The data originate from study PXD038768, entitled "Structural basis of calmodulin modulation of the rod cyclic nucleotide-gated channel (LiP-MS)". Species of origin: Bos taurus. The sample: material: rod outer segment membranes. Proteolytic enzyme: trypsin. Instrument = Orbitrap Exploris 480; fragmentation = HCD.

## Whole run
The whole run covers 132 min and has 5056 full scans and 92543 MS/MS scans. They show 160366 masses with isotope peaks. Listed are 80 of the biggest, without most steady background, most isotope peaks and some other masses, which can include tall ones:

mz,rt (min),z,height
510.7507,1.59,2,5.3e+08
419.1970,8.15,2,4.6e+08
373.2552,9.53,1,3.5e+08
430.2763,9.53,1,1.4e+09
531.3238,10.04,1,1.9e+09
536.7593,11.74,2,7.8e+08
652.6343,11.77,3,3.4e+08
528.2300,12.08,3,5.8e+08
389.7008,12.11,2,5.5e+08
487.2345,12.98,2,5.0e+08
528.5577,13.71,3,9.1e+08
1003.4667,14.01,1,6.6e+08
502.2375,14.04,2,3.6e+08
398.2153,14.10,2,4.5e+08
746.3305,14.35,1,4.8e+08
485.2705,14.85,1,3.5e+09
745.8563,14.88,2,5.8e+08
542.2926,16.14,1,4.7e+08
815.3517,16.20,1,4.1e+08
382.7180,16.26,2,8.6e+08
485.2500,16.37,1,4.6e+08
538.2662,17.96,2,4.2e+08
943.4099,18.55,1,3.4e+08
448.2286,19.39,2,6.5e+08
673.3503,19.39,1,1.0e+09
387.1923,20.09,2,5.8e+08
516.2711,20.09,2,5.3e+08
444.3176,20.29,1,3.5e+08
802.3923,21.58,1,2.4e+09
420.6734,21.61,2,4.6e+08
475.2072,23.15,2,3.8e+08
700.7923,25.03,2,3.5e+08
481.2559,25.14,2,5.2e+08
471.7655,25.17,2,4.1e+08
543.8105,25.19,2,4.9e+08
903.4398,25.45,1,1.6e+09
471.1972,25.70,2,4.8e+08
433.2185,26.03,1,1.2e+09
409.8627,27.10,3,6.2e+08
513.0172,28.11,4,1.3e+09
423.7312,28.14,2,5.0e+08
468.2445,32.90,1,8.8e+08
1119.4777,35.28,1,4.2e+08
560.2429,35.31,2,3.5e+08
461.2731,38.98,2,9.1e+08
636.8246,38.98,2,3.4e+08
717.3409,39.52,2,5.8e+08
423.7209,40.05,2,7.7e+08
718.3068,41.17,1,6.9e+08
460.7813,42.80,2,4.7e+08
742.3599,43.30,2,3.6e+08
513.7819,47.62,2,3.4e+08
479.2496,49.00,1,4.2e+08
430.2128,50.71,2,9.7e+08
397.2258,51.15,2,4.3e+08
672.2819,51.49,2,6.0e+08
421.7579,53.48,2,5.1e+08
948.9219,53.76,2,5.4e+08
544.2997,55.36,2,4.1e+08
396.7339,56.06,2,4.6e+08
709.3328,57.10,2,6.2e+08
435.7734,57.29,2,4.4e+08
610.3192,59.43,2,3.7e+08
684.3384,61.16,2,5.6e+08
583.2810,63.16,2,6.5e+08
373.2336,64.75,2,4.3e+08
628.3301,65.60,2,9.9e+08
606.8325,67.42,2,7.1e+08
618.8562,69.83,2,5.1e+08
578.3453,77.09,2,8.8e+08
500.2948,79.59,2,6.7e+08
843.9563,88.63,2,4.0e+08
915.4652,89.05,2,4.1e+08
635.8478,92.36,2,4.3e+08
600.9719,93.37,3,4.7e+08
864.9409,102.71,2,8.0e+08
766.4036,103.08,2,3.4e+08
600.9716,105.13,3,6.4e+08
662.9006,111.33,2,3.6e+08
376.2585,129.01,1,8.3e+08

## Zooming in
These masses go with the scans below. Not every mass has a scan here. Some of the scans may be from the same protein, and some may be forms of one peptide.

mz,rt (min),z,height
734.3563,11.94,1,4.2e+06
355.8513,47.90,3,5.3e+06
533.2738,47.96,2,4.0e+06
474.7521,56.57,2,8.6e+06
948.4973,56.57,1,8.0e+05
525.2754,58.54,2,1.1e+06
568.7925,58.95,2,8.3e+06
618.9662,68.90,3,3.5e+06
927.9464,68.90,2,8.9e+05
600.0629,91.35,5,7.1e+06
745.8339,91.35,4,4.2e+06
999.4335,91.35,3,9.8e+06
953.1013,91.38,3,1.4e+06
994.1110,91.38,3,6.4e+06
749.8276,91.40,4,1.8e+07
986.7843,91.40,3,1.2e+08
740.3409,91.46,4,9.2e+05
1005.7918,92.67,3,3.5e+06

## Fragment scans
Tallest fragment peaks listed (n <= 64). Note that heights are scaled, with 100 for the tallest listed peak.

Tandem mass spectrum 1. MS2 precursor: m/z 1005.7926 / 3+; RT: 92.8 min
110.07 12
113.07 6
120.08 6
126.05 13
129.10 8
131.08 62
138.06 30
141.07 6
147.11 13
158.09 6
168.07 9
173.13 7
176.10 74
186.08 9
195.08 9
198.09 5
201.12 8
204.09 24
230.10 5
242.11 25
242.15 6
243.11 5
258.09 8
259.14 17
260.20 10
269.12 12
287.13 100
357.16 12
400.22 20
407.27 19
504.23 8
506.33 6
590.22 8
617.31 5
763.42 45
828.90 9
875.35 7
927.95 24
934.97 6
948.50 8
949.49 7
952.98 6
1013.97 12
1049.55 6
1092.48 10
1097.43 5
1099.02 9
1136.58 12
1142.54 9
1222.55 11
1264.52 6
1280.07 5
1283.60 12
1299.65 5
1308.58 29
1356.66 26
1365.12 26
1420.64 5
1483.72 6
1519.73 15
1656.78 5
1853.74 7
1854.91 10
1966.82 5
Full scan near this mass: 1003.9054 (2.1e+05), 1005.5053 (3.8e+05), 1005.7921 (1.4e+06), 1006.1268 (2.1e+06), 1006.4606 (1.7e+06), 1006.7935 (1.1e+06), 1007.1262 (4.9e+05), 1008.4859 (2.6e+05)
Candidate: (+57.02)-TQLGDC(+57.02)SGIGDPTHYGYSTGQPC(+57.02)VFIK [70%]; alternatively another sequence or form [30%]
Source protein: Sodium/potassium-transporting ATPase subunit beta-2 (ATP1B2, Q28030), if the peptide is right
Fragment matches: 147.11 -> y1 | 260.20 -> y2 | 407.27 -> y3 | 506.33 -> y4 | 763.42 -> y6 | 948.50 -> y8 | 1049.55 -> y9 | 1136.58 -> y10 | 1299.65 -> y11 | 1356.66 -> y12 | 1519.73 -> y13 | 1656.78 -> y14 | 828.90 -> y14^2 | 927.95 -> y16^2 | 1013.97 -> y18^2 | 1099.02 -> y20^2 | 1142.54 -> y21^2 | 1222.55 -> y22^2 | 1280.07 -> y23^2 | 1308.58 -> y24^2 | 1365.12 -> y25^2 | 287.13 -> b2 | 400.22 -> b3 | 1966.82 -> b18 | 129.10 -> y1-18 | 1420.64 -> y26-17^2 | 269.12 -> b2-18 | 131.08 -> a1 | 259.14 -> a2 | 230.10 -> internal PC(+57.02)-28 | 242.15 -> internal QL | 258.09 -> internal PC(+57.02) | 357.16 -> internal PC(+57.02)V | 504.23 -> internal PC(+57.02)VF | 617.31 -> internal PC(+57.02)VFI | 110.07 -> Imm-H | 120.08 -> Imm-F

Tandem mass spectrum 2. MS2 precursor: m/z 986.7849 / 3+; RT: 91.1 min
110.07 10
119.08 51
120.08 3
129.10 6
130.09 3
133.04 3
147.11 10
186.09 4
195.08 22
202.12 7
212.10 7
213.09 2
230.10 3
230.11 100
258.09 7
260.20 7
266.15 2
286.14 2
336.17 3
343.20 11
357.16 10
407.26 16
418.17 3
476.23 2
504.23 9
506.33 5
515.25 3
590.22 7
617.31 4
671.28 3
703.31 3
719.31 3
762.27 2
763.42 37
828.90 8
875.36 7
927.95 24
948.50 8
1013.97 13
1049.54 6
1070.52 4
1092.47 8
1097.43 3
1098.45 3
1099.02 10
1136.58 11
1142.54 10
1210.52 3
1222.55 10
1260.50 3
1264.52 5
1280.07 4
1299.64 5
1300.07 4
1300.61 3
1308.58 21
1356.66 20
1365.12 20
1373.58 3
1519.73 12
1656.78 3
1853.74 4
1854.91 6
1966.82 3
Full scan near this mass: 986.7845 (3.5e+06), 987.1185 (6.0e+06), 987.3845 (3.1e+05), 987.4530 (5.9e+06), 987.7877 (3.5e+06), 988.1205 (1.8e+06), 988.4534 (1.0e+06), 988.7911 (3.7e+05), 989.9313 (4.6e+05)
Candidate: TQLGDC(+57.02)SGIGDPTHYGYSTGQPC(+57.02)VFIK [99%]
Source protein: Sodium/potassium-transporting ATPase subunit beta-2 (ATP1B2, Q28030)
Fragment matches: 147.11 -> y1 | 260.20 -> y2 | 407.26 -> y3 | 506.33 -> y4 | 763.42 -> y6 | 948.50 -> y8 | 1049.54 -> y9 | 1136.58 -> y10 | 1299.64 -> y11 | 1356.66 -> y12 | 1519.73 -> y13 | 1656.78 -> y14 | 828.90 -> y14^2 | 927.95 -> y16^2 | 1013.97 -> y18^2 | 1070.52 -> y19^2 | 1099.02 -> y20^2 | 1142.54 -> y21^2 | 1222.55 -> y22^2 | 1280.07 -> y23^2 | 1308.58 -> y24^2 | 1365.12 -> y25^2 | 230.11 -> b2 | 343.20 -> b3 | 515.25 -> b5 | 129.10 -> y1-18 | 130.09 -> y1-17 | 1300.07 -> y24-17^2 | 212.10 -> b2-18 | 213.09 -> b2-17 | 202.12 -> a2 | 186.09 -> internal GQ | 230.10 -> internal PC(+57.02)-28 | 258.09 -> internal PC(+57.02) | 286.14 -> internal LGD | 336.17 -> internal PTH | 357.16 -> internal PC(+57.02)V | 418.17 -> internal C(+57.02)SGI | 504.23 -> internal PC(+57.02)VF | 617.31 -> internal PC(+57.02)VFI | 719.31 -> internal PTHYGY | 110.07 -> Imm-H | 120.08 -> Imm-F | 133.04 -> Imm-C(cam)

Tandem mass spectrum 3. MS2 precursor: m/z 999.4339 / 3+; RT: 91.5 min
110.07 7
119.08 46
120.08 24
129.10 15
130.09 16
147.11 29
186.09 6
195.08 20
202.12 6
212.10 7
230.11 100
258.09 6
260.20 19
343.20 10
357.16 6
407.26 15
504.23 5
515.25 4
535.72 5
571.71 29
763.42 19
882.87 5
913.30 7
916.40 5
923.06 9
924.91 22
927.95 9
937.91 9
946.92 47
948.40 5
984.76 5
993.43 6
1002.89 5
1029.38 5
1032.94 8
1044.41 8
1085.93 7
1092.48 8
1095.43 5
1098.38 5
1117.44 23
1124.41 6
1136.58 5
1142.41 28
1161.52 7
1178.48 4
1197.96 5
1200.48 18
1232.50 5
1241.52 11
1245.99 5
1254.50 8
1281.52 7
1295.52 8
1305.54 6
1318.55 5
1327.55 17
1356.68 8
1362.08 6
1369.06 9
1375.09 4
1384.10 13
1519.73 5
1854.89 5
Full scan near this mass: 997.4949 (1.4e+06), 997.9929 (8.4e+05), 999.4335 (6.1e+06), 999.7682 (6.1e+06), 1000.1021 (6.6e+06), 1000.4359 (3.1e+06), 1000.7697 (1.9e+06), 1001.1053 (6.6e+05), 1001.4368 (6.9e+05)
Compared with scan 2, this peptide measures about 37.95 Da heavier. The peaks in common include scan 2's b5, y1, y2, y3, y6, y10, y13 and y16^2. Moved by the same mass, divided by the ion's charge: scan 2's y18^2 to 1032.94, y21^2 to 1161.52, y22^2 to 1241.52, y24^2 to 1327.55, y25^2 to 1384.10.
Candidate: TQLGDC(+57.02)SGIGDPTHYGYSTGQPC(+57.02)VFIK + a calcium ion in place of two protons (+37.947 Da) (site open) [90%]
Source protein: Sodium/potassium-transporting ATPase subunit beta-2 (ATP1B2, Q28030)
Fragment matches: 147.11 -> y1 | 260.20 -> y2 | 407.26 -> y3 | 763.42 -> y6 | 1136.58 -> y10 | 1519.73 -> y13 | 1854.89 -> y16 | 927.95 -> y16^2 | 1032.94 -> y18^2 | 1161.52 -> y21^2 | 1241.52 -> y22^2 | 1327.55 -> y24^2 | 1384.10 -> y25^2 | 923.06 -> y25^3 | 230.11 -> b2 | 343.20 -> b3 | 515.25 -> b5 | 1142.41 -> b11 | 1117.44 -> b21^2 | 1245.99 -> b23^2 | 1295.52 -> b24^2 | 1369.06 -> b25^2 | 129.10 -> y1-18 | 130.09 -> y1-17 | 1318.55 -> y24-18^2 | 1375.09 -> y25-18^2 | 212.10 -> b2-18 | 1124.41 -> b11-18 | 1044.41 -> b20-18^2 | 202.12 -> a2 | 993.43 -> prec-18^3 | 186.09 -> internal GQ | 258.09 -> internal PC(+57.02) | 357.16 -> internal PC(+57.02)V | 504.23 -> internal PC(+57.02)VF | 110.07 -> Imm-H | 120.08 -> Imm-F

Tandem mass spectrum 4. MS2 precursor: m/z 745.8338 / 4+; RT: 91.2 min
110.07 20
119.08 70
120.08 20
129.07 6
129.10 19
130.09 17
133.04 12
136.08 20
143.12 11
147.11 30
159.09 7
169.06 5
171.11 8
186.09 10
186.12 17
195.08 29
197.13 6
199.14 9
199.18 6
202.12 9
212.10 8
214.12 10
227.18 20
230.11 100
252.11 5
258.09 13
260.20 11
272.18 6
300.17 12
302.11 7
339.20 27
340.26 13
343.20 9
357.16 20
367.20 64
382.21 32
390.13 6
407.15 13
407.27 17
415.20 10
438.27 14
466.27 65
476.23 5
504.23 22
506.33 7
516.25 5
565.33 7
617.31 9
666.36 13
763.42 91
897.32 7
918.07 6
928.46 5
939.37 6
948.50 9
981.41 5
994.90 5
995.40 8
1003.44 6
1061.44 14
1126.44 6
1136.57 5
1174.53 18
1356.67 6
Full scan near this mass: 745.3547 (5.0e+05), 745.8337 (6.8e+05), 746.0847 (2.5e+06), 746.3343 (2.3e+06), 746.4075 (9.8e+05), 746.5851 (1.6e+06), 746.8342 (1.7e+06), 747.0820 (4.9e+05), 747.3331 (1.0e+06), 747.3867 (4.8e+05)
Candidate: TQLGDC(+57.02)SGIGDPTHYGYSTGQPC(+57.02)VFIK + a sodium ion in place of a proton (+21.982 Da) (site open) [40%]; alternatively another sequence or form [60%]
Source protein: Sodium/potassium-transporting ATPase subunit beta-2 (ATP1B2, Q28030), if the peptide is right
Fragment matches: 147.11 -> y1 | 260.20 -> y2 | 407.27 -> y3 | 506.33 -> y4 | 666.36 -> y5 | 763.42 -> y6 | 382.21 -> y6^2 | 948.50 -> y8 | 1136.57 -> y10 | 1356.67 -> y12 | 230.11 -> b2 | 343.20 -> b3 | 1126.44 -> b11 | 129.10 -> y1-18 | 130.09 -> y1-17 | 212.10 -> b2-18 | 202.12 -> a2 | 357.16 -> internal PC(+57.02)V | 504.23 -> internal PC(+57.02)VF | 617.31 -> internal PC(+57.02)VFI | 110.07 -> Imm-H | 120.08 -> Imm-F | 133.04 -> Imm-C(cam) | 136.08 -> Imm-Y

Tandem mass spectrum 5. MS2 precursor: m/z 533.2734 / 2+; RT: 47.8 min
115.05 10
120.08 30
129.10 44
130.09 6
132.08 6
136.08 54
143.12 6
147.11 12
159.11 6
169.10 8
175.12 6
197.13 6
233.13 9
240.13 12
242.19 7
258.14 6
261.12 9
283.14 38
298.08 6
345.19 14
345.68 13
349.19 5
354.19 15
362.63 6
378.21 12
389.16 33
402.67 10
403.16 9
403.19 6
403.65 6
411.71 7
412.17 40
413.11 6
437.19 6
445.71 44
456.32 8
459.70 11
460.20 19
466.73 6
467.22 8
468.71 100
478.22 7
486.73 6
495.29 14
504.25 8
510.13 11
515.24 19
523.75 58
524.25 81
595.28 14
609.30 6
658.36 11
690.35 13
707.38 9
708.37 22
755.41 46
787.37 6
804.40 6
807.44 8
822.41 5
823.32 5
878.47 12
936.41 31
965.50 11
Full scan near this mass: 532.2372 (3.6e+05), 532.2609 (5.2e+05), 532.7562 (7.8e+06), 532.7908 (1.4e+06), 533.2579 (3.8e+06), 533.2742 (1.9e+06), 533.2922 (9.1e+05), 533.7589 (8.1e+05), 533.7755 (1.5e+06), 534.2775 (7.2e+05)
Candidate: YFPYYGKK [98%]
Source protein: Sodium/potassium-transporting ATPase subunit beta-2 (ATP1B2, Q28030) (or a close relative)
Fragment matches: 147.11 -> y1 | 495.29 -> y4 | 658.36 -> y5 | 755.41 -> y6 | 378.21 -> y6^2 | 129.10 -> y1-18 | 130.09 -> y1-17 | 283.14 -> a2 | 349.19 -> internal YGK | 609.30 -> internal PYYGK | 120.08 -> Imm-F | 136.08 -> Imm-Y

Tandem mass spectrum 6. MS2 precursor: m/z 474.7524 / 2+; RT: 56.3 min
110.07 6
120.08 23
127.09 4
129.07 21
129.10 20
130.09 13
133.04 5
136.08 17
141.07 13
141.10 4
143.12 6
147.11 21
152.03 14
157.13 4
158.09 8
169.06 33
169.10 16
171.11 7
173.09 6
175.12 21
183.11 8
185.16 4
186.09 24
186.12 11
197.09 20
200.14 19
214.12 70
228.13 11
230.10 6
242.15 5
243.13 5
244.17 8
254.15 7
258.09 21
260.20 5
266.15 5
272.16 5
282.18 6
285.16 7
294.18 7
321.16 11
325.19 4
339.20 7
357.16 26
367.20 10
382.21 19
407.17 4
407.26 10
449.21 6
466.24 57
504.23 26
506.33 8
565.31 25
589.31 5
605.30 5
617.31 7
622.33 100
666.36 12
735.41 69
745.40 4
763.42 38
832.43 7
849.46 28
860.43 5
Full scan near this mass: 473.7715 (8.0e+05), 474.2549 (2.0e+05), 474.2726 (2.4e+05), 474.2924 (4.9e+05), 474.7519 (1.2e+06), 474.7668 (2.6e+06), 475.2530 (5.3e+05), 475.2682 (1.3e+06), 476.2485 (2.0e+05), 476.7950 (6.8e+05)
Compared with scan 2, this peptide measures about 2009.84 Da lighter. Shared peaks include that scan's y1, y2, y3, y4 and y6.
Candidate: GQPC(+57.02)VFIK [99%]
Source protein: Sodium/potassium-transporting ATPase subunit beta-2 (ATP1B2, Q28030)
Fragment matches: 147.11 -> y1 | 260.20 -> y2 | 407.26 -> y3 | 506.33 -> y4 | 666.36 -> y5 | 763.42 -> y6 | 382.21 -> y6^2 | 186.09 -> b2 | 129.10 -> y1-18 | 130.09 -> y1-17 | 169.06 -> b2-17 | 158.09 -> a2 | 466.24 -> prec-17^2 | 357.16 -> internal PC(+57.02)V | 407.17 -> internal C(+57.02)VF | 504.23 -> internal PC(+57.02)VF | 617.31 -> internal PC(+57.02)VFI | 120.08 -> Imm-F | 133.04 -> Imm-C(cam)

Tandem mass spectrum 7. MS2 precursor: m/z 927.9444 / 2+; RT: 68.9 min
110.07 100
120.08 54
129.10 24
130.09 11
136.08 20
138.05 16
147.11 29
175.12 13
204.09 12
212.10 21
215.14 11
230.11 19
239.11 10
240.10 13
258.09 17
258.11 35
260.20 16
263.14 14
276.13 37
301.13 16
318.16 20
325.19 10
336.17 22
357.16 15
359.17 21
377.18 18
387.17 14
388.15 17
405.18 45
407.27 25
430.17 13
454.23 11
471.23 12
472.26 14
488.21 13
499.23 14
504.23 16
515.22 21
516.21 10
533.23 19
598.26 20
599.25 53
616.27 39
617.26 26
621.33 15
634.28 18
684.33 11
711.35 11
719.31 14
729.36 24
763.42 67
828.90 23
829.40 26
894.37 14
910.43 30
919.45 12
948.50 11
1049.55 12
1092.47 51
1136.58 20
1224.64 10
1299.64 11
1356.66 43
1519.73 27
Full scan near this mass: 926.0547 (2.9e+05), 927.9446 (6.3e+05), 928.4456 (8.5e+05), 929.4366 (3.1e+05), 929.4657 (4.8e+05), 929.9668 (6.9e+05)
Against scan 6, this peptide measures about 906.38 Da heavier. Shared peaks include that scan's y1, y2, y3 and y6. Moved by the same mass: that scan's b2 to 1092.47 (b10 here).
Candidate: PTHYGYSTGQPC(+57.02)VFIK [99%]
Source protein: Sodium/potassium-transporting ATPase subunit beta-2 (ATP1B2, Q28030)
Fragment matches: 147.11 -> y1 | 260.20 -> y2 | 407.27 -> y3 | 763.42 -> y6 | 948.50 -> y8 | 1049.55 -> y9 | 1136.58 -> y10 | 1299.64 -> y11 | 1356.66 -> y12 | 1519.73 -> y13 | 828.90 -> y14^2 | 336.17 -> b3 | 499.23 -> b4 | 719.31 -> b6 | 1092.47 -> b10 | 129.10 -> y1-18 | 130.09 -> y1-17 | 318.16 -> b3-18 | 471.23 -> a4 | 239.11 -> internal TH | 258.09 -> internal PC(+57.02) | 301.13 -> internal HY | 357.16 -> internal PC(+57.02)V | 504.23 -> internal PC(+57.02)VF | 110.07 -> Imm-H | 120.08 -> Imm-F | 136.08 -> Imm-Y | 829.40 -> y14^2 iso1

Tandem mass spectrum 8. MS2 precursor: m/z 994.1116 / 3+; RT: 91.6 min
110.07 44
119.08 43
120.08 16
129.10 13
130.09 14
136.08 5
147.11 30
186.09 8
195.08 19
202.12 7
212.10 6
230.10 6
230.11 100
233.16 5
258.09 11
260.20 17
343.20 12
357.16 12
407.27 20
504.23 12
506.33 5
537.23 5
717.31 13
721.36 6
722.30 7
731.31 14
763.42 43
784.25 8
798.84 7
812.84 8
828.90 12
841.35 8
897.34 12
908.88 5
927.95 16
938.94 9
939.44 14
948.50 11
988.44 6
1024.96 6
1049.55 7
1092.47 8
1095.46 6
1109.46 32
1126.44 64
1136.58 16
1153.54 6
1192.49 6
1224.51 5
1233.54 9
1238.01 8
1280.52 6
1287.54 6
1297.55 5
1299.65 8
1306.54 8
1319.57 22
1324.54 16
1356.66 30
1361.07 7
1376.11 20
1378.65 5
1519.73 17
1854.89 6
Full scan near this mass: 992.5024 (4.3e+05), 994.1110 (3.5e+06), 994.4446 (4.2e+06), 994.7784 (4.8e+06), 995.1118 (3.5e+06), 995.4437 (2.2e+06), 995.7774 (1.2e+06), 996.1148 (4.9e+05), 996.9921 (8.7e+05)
Compared with scan 2, the neutral mass is about 21.98 Da heavier. Recurring here: that scan's y8, y9, y10, y11, y12, y13, y14^2 and y16^2. Shifted by that mass, divided by the ion's charge: that scan's y18^2 to 1024.96, y21^2 to 1153.54, y22^2 to 1233.54, y24^2 to 1319.57, y25^2 to 1376.11.
Candidate: TQLGDC(+57.02)SGIGDPTHYGYSTGQPC(+57.02)VFIK + a sodium ion in place of a proton (+21.982 Da) (site open) [90%]
Source protein: Sodium/potassium-transporting ATPase subunit beta-2 (ATP1B2, Q28030)
Fragment matches: 147.11 -> y1 | 260.20 -> y2 | 407.27 -> y3 | 506.33 -> y4 | 763.42 -> y6 | 948.50 -> y8 | 1049.55 -> y9 | 1136.58 -> y10 | 1299.65 -> y11 | 1356.66 -> y12 | 1519.73 -> y13 | 828.90 -> y14^2 | 1854.89 -> y16 | 927.95 -> y16^2 | 1024.96 -> y18^2 | 1153.54 -> y21^2 | 1233.54 -> y22^2 | 1319.57 -> y24^2 | 1376.11 -> y25^2 | 230.11 -> b2 | 343.20 -> b3 | 1126.44 -> b11 | 1324.54 -> b13 | 731.31 -> b14^2 | 812.84 -> b15^2 | 841.35 -> b16^2 | 1109.46 -> b21^2 | 1238.01 -> b23^2 | 1287.54 -> b24^2 | 1361.07 -> b25^2 | 129.10 -> y1-18 | 130.09 -> y1-17 | 212.10 -> b2-18 | 1306.54 -> b13-18 | 722.30 -> b14-18^2 | 202.12 -> a2 | 988.44 -> prec-17^3 | 186.09 -> internal GQ | 230.10 -> internal PC(+57.02)-28 | 258.09 -> internal PC(+57.02) | 357.16 -> internal PC(+57.02)V | 504.23 -> internal PC(+57.02)VF | 110.07 -> Imm-H | 120.08 -> Imm-F | 136.08 -> Imm-Y

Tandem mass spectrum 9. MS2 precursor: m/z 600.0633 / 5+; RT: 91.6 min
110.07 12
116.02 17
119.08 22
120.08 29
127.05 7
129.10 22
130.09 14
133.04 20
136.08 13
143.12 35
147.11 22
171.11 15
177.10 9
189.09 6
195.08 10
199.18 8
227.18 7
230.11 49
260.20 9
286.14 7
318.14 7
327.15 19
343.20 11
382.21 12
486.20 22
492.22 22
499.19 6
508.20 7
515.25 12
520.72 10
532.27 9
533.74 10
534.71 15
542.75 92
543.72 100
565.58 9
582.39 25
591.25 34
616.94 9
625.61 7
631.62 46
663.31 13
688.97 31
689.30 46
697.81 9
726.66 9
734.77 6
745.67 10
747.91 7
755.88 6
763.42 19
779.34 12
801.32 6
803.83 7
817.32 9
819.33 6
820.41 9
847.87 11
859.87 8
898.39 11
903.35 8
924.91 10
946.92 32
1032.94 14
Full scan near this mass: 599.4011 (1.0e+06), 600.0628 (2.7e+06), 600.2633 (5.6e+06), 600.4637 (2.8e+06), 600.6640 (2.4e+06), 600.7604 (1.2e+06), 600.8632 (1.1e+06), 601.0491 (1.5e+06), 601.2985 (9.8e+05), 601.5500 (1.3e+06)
The same neutral mass and time as scan 3, whose b2, b3, b5, y2, y6 and y18^2 recur. So it is probably the same peptide, though this scan can't settle it alone.
Candidate: no peptide assigned

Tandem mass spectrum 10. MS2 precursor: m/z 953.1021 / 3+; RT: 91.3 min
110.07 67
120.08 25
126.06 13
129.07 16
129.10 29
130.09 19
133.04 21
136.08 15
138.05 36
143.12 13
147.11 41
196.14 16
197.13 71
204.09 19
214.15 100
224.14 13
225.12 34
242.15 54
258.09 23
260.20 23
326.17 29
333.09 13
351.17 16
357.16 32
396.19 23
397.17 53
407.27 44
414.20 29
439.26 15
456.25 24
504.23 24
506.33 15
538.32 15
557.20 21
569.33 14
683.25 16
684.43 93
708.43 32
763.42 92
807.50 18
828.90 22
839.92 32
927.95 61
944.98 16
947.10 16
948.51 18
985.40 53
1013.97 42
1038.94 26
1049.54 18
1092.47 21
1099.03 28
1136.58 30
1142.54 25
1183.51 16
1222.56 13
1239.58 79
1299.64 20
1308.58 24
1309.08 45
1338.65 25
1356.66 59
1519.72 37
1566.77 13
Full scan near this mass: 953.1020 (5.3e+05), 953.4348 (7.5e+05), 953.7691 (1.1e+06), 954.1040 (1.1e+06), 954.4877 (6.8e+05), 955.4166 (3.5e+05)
Against scan 2, this peptide measures about 101.05 Da lighter. The two peak together, so the shorter may have broken off the longer in the ion source. The peaks in common include that scan's y13, y14^2, y16^2, y18^2, y20^2, y21^2, y22^2 and y24^2. Moved by the same mass: scan 2's b3 to 242.15 (b2 here), b5 to 414.20 (b4 here).
Candidate: QLGDC(+57.02)SGIGDPTHYGYSTGQPC(+57.02)VFIK [99%]
Source protein: Sodium/potassium-transporting ATPase subunit beta-2 (ATP1B2, Q28030)
Fragment matches: 147.11 -> y1 | 260.20 -> y2 | 407.27 -> y3 | 506.33 -> y4 | 763.42 -> y6 | 948.51 -> y8 | 1049.54 -> y9 | 1136.58 -> y10 | 1299.64 -> y11 | 1356.66 -> y12 | 1519.72 -> y13 | 828.90 -> y14^2 | 927.95 -> y16^2 | 1013.97 -> y18^2 | 1099.03 -> y20^2 | 1142.54 -> y21^2 | 1222.56 -> y22^2 | 1308.58 -> y24^2 | 242.15 -> b2 | 414.20 -> b4 | 129.10 -> y1-18 | 130.09 -> y1-17 | 1338.65 -> y12-18 | 224.14 -> b2-18 | 225.12 -> b2-17 | 396.19 -> b4-18 | 397.17 -> b4-17 | 557.20 -> b5-17 | 985.40 -> b10-18 | 1183.51 -> b12-18 | 1038.94 -> b20-18^2 | 214.15 -> a2 | 947.10 -> prec-18^3 | 258.09 -> internal PC(+57.02) | 333.09 -> internal GDC(+57.02) | 357.16 -> internal PC(+57.02)V | 504.23 -> internal PC(+57.02)VF | 110.07 -> Imm-H | 120.08 -> Imm-F | 133.04 -> Imm-C(cam) | 136.08 -> Imm-Y | 1309.08 -> y24^2 iso1

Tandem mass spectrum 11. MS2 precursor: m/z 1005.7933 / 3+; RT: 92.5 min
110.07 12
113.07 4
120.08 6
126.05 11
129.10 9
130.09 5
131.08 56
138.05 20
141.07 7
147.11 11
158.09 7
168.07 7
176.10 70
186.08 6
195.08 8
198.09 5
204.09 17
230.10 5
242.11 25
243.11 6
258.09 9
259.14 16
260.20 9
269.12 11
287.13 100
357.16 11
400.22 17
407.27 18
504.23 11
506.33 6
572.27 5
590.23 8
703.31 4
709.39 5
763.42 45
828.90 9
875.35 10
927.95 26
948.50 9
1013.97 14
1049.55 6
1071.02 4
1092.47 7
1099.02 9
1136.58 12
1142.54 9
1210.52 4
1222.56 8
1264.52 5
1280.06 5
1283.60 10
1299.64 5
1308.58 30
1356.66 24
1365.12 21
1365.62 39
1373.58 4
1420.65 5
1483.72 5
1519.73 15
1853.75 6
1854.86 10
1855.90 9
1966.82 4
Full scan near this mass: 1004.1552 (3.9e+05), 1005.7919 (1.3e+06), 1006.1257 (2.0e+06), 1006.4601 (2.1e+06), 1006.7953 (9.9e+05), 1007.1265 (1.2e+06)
Relative to scan 2, the neutral mass is about 57.03 Da heavier. The peaks in common include scan 2's y16^2, y18^2, y20^2, y21^2, y22^2, y23^2, y24^2 and y25^2. Moved by the same mass: scan 2's b2 to 287.13, b3 to 400.22, b5 to 572.27.
Candidate: (+57.02)-TQLGDC(+57.02)SGIGDPTHYGYSTGQPC(+57.02)VFIK [70%]; alternatively another sequence or form [30%]
Source protein: Sodium/potassium-transporting ATPase subunit beta-2 (ATP1B2, Q28030), if the peptide is right
Fragment matches: 147.11 -> y1 | 260.20 -> y2 | 407.27 -> y3 | 506.33 -> y4 | 763.42 -> y6 | 948.50 -> y8 | 1049.55 -> y9 | 1136.58 -> y10 | 1299.64 -> y11 | 1356.66 -> y12 | 1519.73 -> y13 | 828.90 -> y14^2 | 927.95 -> y16^2 | 1013.97 -> y18^2 | 1099.02 -> y20^2 | 1142.54 -> y21^2 | 1222.56 -> y22^2 | 1280.06 -> y23^2 | 1308.58 -> y24^2 | 1365.12 -> y25^2 | 287.13 -> b2 | 400.22 -> b3 | 572.27 -> b5 | 1966.82 -> b18 | 129.10 -> y1-18 | 130.09 -> y1-17 | 1420.65 -> y26-17^2 | 269.12 -> b2-18 | 131.08 -> a1 | 259.14 -> a2 | 230.10 -> internal PC(+57.02)-28 | 258.09 -> internal PC(+57.02) | 357.16 -> internal PC(+57.02)V | 504.23 -> internal PC(+57.02)VF | 110.07 -> Imm-H | 120.08 -> Imm-F | 1365.62 -> y25^2 iso1

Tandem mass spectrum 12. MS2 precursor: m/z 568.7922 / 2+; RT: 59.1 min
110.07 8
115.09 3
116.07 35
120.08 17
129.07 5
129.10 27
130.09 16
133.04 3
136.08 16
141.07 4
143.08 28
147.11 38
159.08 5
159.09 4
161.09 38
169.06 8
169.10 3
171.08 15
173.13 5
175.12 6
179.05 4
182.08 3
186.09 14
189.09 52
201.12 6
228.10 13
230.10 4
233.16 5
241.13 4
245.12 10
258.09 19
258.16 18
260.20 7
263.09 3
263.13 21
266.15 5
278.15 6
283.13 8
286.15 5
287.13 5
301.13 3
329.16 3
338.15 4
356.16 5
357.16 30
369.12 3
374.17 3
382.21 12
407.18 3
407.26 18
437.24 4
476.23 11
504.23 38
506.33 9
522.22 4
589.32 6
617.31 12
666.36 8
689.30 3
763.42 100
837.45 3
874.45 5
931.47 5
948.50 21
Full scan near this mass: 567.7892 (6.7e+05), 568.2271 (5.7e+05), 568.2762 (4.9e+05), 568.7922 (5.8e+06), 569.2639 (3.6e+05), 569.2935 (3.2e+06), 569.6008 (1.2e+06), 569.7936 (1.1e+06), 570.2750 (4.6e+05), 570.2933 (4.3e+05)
Against scan 6, the neutral mass is about 188.08 Da heavier. Recurring here: scan 6's y1, y2, y3, y4, y5, y6 and y6^2. Moved by the same mass: scan 6's b2 to 374.17 (b4 here).
Candidate: STGQPC(+57.02)VFIK [99%]
Source protein: Sodium/potassium-transporting ATPase subunit beta-2 (ATP1B2, Q28030)
Fragment matches: 147.11 -> y1 | 260.20 -> y2 | 407.26 -> y3 | 506.33 -> y4 | 666.36 -> y5 | 763.42 -> y6 | 382.21 -> y6^2 | 948.50 -> y8 | 189.09 -> b2 | 374.17 -> b4 | 129.10 -> y1-18 | 130.09 -> y1-17 | 874.45 -> y7-17 | 931.47 -> y8-17 | 171.08 -> b2-18 | 228.10 -> b3-18 | 356.16 -> b4-18 | 161.09 -> a2 | 141.07 -> internal TG-18 | 159.08 -> internal TG | 186.09 -> internal GQ | 230.10 -> internal PC(+57.02)-28 | 258.09 -> internal PC(+57.02) | 287.13 -> internal TGQ | 357.16 -> internal PC(+57.02)V | 407.18 -> internal C(+57.02)VF | 504.23 -> internal PC(+57.02)VF | 617.31 -> internal PC(+57.02)VFI | 120.08 -> Imm-F | 133.04 -> Imm-C(cam)

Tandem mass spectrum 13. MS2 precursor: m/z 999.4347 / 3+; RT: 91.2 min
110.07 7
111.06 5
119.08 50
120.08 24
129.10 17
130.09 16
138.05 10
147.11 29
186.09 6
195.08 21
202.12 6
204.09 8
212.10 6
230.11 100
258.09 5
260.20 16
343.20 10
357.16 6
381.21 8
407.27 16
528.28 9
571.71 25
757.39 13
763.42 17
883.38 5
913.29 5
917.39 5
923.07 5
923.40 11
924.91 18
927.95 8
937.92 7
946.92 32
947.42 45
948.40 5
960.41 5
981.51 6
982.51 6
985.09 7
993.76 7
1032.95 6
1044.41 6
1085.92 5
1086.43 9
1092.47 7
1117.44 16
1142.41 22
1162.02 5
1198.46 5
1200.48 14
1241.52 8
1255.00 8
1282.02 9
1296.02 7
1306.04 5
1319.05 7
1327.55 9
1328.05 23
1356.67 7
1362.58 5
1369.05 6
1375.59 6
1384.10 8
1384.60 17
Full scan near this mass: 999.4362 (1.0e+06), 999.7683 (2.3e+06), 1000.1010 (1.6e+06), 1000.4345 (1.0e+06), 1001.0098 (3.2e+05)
Candidate: TQLGDC(+57.02)SGIGDPTHYGYSTGQPC(+57.02)VFIK and a calcium ion in place of two protons (+37.947 Da), position not fixed by the fragments [40%]; alternatively another sequence or form [60%]
Source protein: Sodium/potassium-transporting ATPase subunit beta-2 (ATP1B2, Q28030), if the peptide is right
Fragment matches: 147.11 -> y1 | 260.20 -> y2 | 407.27 -> y3 | 763.42 -> y6 | 1356.67 -> y12 | 927.95 -> y16^2 | 1032.95 -> y18^2 | 1241.52 -> y22^2 | 1327.55 -> y24^2 | 1384.10 -> y25^2 | 923.07 -> y25^3 | 230.11 -> b2 | 343.20 -> b3 | 1142.41 -> b11 | 1117.44 -> b21^2 | 1369.05 -> b25^2 | 129.10 -> y1-18 | 130.09 -> y1-17 | 1319.05 -> y24-17^2 | 1375.59 -> y25-17^2 | 212.10 -> b2-18 | 1044.41 -> b20-18^2 | 202.12 -> a2 | 993.76 -> prec-17^3 | 186.09 -> internal GQ | 258.09 -> internal PC(+57.02) | 357.16 -> internal PC(+57.02)V | 110.07 -> Imm-H | 120.08 -> Imm-F | 923.40 -> y25^3 iso1 | 1328.05 -> y24^2 iso1 | 1384.60 -> y25^2 iso1

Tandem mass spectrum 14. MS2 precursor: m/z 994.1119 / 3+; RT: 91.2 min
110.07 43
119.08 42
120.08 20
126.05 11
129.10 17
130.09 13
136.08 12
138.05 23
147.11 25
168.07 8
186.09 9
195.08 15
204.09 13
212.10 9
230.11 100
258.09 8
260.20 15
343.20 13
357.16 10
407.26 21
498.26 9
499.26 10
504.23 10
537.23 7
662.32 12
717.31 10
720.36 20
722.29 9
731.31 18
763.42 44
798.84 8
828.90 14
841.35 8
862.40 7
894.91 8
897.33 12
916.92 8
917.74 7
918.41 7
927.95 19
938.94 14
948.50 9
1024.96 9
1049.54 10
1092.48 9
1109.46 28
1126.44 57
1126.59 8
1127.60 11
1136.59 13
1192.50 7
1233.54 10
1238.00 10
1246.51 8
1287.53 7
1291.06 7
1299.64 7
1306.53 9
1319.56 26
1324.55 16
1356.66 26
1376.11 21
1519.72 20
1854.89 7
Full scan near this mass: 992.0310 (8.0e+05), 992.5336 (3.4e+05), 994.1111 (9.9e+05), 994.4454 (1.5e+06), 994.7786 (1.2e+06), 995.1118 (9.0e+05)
The same precursor as scan 8 and at about the same time. The peaks in common include scan 8's y13, y14^2, y16, y16^2, y18^2, y22^2, y24^2 and y25^2.
Candidate: TQLGDC(+57.02)SGIGDPTHYGYSTGQPC(+57.02)VFIK plus a sodium ion in place of a proton (+21.982 Da), site not determined [90%]
Source protein: Sodium/potassium-transporting ATPase subunit beta-2 (ATP1B2, Q28030)
Fragment matches: 147.11 -> y1 | 260.20 -> y2 | 407.26 -> y3 | 763.42 -> y6 | 948.50 -> y8 | 1049.54 -> y9 | 1136.59 -> y10 | 1299.64 -> y11 | 1356.66 -> y12 | 1519.72 -> y13 | 828.90 -> y14^2 | 1854.89 -> y16 | 927.95 -> y16^2 | 1024.96 -> y18^2 | 1233.54 -> y22^2 | 1291.06 -> y23^2 | 1319.56 -> y24^2 | 1376.11 -> y25^2 | 917.74 -> y25^3 | 230.11 -> b2 | 343.20 -> b3 | 1126.44 -> b11 | 1324.55 -> b13 | 731.31 -> b14^2 | 841.35 -> b16^2 | 1109.46 -> b21^2 | 1238.00 -> b23^2 | 1287.53 -> b24^2 | 129.10 -> y1-18 | 130.09 -> y1-17 | 212.10 -> b2-18 | 1306.53 -> b13-18 | 186.09 -> internal GQ | 258.09 -> internal PC(+57.02) | 357.16 -> internal PC(+57.02)V | 504.23 -> internal PC(+57.02)VF | 110.07 -> Imm-H | 120.08 -> Imm-F | 136.08 -> Imm-Y

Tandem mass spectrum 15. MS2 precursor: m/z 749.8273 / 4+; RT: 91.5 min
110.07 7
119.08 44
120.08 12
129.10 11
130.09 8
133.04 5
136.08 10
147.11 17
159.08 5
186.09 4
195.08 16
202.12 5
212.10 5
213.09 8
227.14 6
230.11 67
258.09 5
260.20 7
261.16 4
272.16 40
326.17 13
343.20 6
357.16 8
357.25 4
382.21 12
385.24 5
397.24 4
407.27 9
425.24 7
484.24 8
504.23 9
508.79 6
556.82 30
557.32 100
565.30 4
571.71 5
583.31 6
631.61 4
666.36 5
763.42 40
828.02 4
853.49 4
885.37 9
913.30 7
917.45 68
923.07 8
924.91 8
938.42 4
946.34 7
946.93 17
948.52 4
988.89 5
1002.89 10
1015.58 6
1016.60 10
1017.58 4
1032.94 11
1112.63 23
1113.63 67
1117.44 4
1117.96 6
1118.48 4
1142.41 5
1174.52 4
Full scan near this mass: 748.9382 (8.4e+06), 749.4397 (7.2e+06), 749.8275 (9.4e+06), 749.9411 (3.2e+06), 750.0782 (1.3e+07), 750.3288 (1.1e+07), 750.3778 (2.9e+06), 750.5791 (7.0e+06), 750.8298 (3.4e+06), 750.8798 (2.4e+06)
The same neutral mass and time as scan 3, whose b3, b11, b21^2, y2, y3, y6, y18^2 and y25^3 are here too. So it is probably the same peptide, though this scan can't settle it alone.
Candidate: unassigned

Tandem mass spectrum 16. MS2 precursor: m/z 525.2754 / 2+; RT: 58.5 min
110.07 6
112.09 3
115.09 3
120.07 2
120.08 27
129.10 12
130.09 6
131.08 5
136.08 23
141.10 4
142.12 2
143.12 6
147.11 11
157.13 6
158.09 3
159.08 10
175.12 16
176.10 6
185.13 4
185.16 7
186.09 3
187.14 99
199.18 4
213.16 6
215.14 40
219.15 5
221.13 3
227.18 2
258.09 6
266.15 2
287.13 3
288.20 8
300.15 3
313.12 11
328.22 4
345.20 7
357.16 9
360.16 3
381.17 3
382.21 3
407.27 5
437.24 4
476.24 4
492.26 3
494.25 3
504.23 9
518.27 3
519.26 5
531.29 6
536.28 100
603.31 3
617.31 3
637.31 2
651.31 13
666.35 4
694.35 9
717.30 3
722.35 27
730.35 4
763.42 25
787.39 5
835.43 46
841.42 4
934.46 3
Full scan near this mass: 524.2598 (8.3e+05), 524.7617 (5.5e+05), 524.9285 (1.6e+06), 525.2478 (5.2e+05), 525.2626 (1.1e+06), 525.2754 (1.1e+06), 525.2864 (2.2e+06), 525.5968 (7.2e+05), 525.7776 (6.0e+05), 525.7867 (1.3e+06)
Against scan 12, the neutral mass is about 87.03 Da lighter. Shared peaks include scan 12's y1, y3, y6 and y6^2. Moved by the same mass: scan 12's b4 to 287.13 (b3 here).
Candidate: TGQPC(+57.02)VFIK [65%]; alternatively another sequence or form [35%]
Source protein: Sodium/potassium-transporting ATPase subunit beta-2 (ATP1B2, Q28030), if the peptide is right
Fragment matches: 147.11 -> y1 | 407.27 -> y3 | 763.42 -> y6 | 382.21 -> y6^2 | 159.08 -> b2 | 287.13 -> b3 | 129.10 -> y1-18 | 130.09 -> y1-17 | 131.08 -> a2 | 120.08 -> Imm-F

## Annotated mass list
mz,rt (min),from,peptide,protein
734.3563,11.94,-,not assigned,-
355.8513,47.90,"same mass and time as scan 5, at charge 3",YFPYYGKK,ATP1B2 (or a close relative)
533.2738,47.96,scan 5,YFPYYGKK,ATP1B2 (or a close relative)
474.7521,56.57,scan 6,GQPC(+57.02)VFIK,ATP1B2
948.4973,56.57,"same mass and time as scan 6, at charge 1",GQPC(+57.02)VFIK,ATP1B2
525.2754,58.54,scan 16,TGQPC(+57.02)VFIK (uncertain),"ATP1B2, if the peptide is right"
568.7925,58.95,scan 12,STGQPC(+57.02)VFIK,ATP1B2
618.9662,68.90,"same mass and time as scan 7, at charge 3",PTHYGYSTGQPC(+57.02)VFIK,ATP1B2
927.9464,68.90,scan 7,PTHYGYSTGQPC(+57.02)VFIK,ATP1B2
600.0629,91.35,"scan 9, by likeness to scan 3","TQLGDC(+57.02)SGIGDPTHYGYSTGQPC(+57.02)VFIK and a calcium ion in place of two protons (+37.947 Da), position not fixed by the fragments",ATP1B2
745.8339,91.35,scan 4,TQLGDC(+57.02)SGIGDPTHYGYSTGQPC(+57.02)VFIK + a sodium ion in place of a proton (+21.982 Da) (site open) (only a guess),"ATP1B2, if the peptide is right"
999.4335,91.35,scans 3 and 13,TQLGDC(+57.02)SGIGDPTHYGYSTGQPC(+57.02)VFIK with a calcium ion in place of two protons (+37.947 Da) (unlocalised),ATP1B2
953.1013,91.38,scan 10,QLGDC(+57.02)SGIGDPTHYGYSTGQPC(+57.02)VFIK,ATP1B2
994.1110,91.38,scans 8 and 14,"TQLGDC(+57.02)SGIGDPTHYGYSTGQPC(+57.02)VFIK plus a sodium ion in place of a proton (+21.982 Da), site not determined",ATP1B2
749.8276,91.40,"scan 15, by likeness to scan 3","TQLGDC(+57.02)SGIGDPTHYGYSTGQPC(+57.02)VFIK and a calcium ion in place of two protons (+37.947 Da), position not fixed by the fragments",ATP1B2
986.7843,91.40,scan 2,TQLGDC(+57.02)SGIGDPTHYGYSTGQPC(+57.02)VFIK,ATP1B2
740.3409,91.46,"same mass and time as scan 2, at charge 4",TQLGDC(+57.02)SGIGDPTHYGYSTGQPC(+57.02)VFIK,ATP1B2
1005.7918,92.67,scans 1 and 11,(+57.02)-TQLGDC(+57.02)SGIGDPTHYGYSTGQPC(+57.02)VFIK (uncertain),"ATP1B2, if the peptide is right"

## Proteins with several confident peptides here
- Scans 2, 3, 5, 6, 7, 8, 10, 12 and 14: 6 peptides of Sodium/potassium-transporting ATPase subunit beta-2 (ATP1B2, Q28030). These scans cover residues 155-181 and 227-234 of its 290 residues. 1 of the peptides could also come from a close relative. Scans 1, 4, 11, 13 and 16 may belong here too.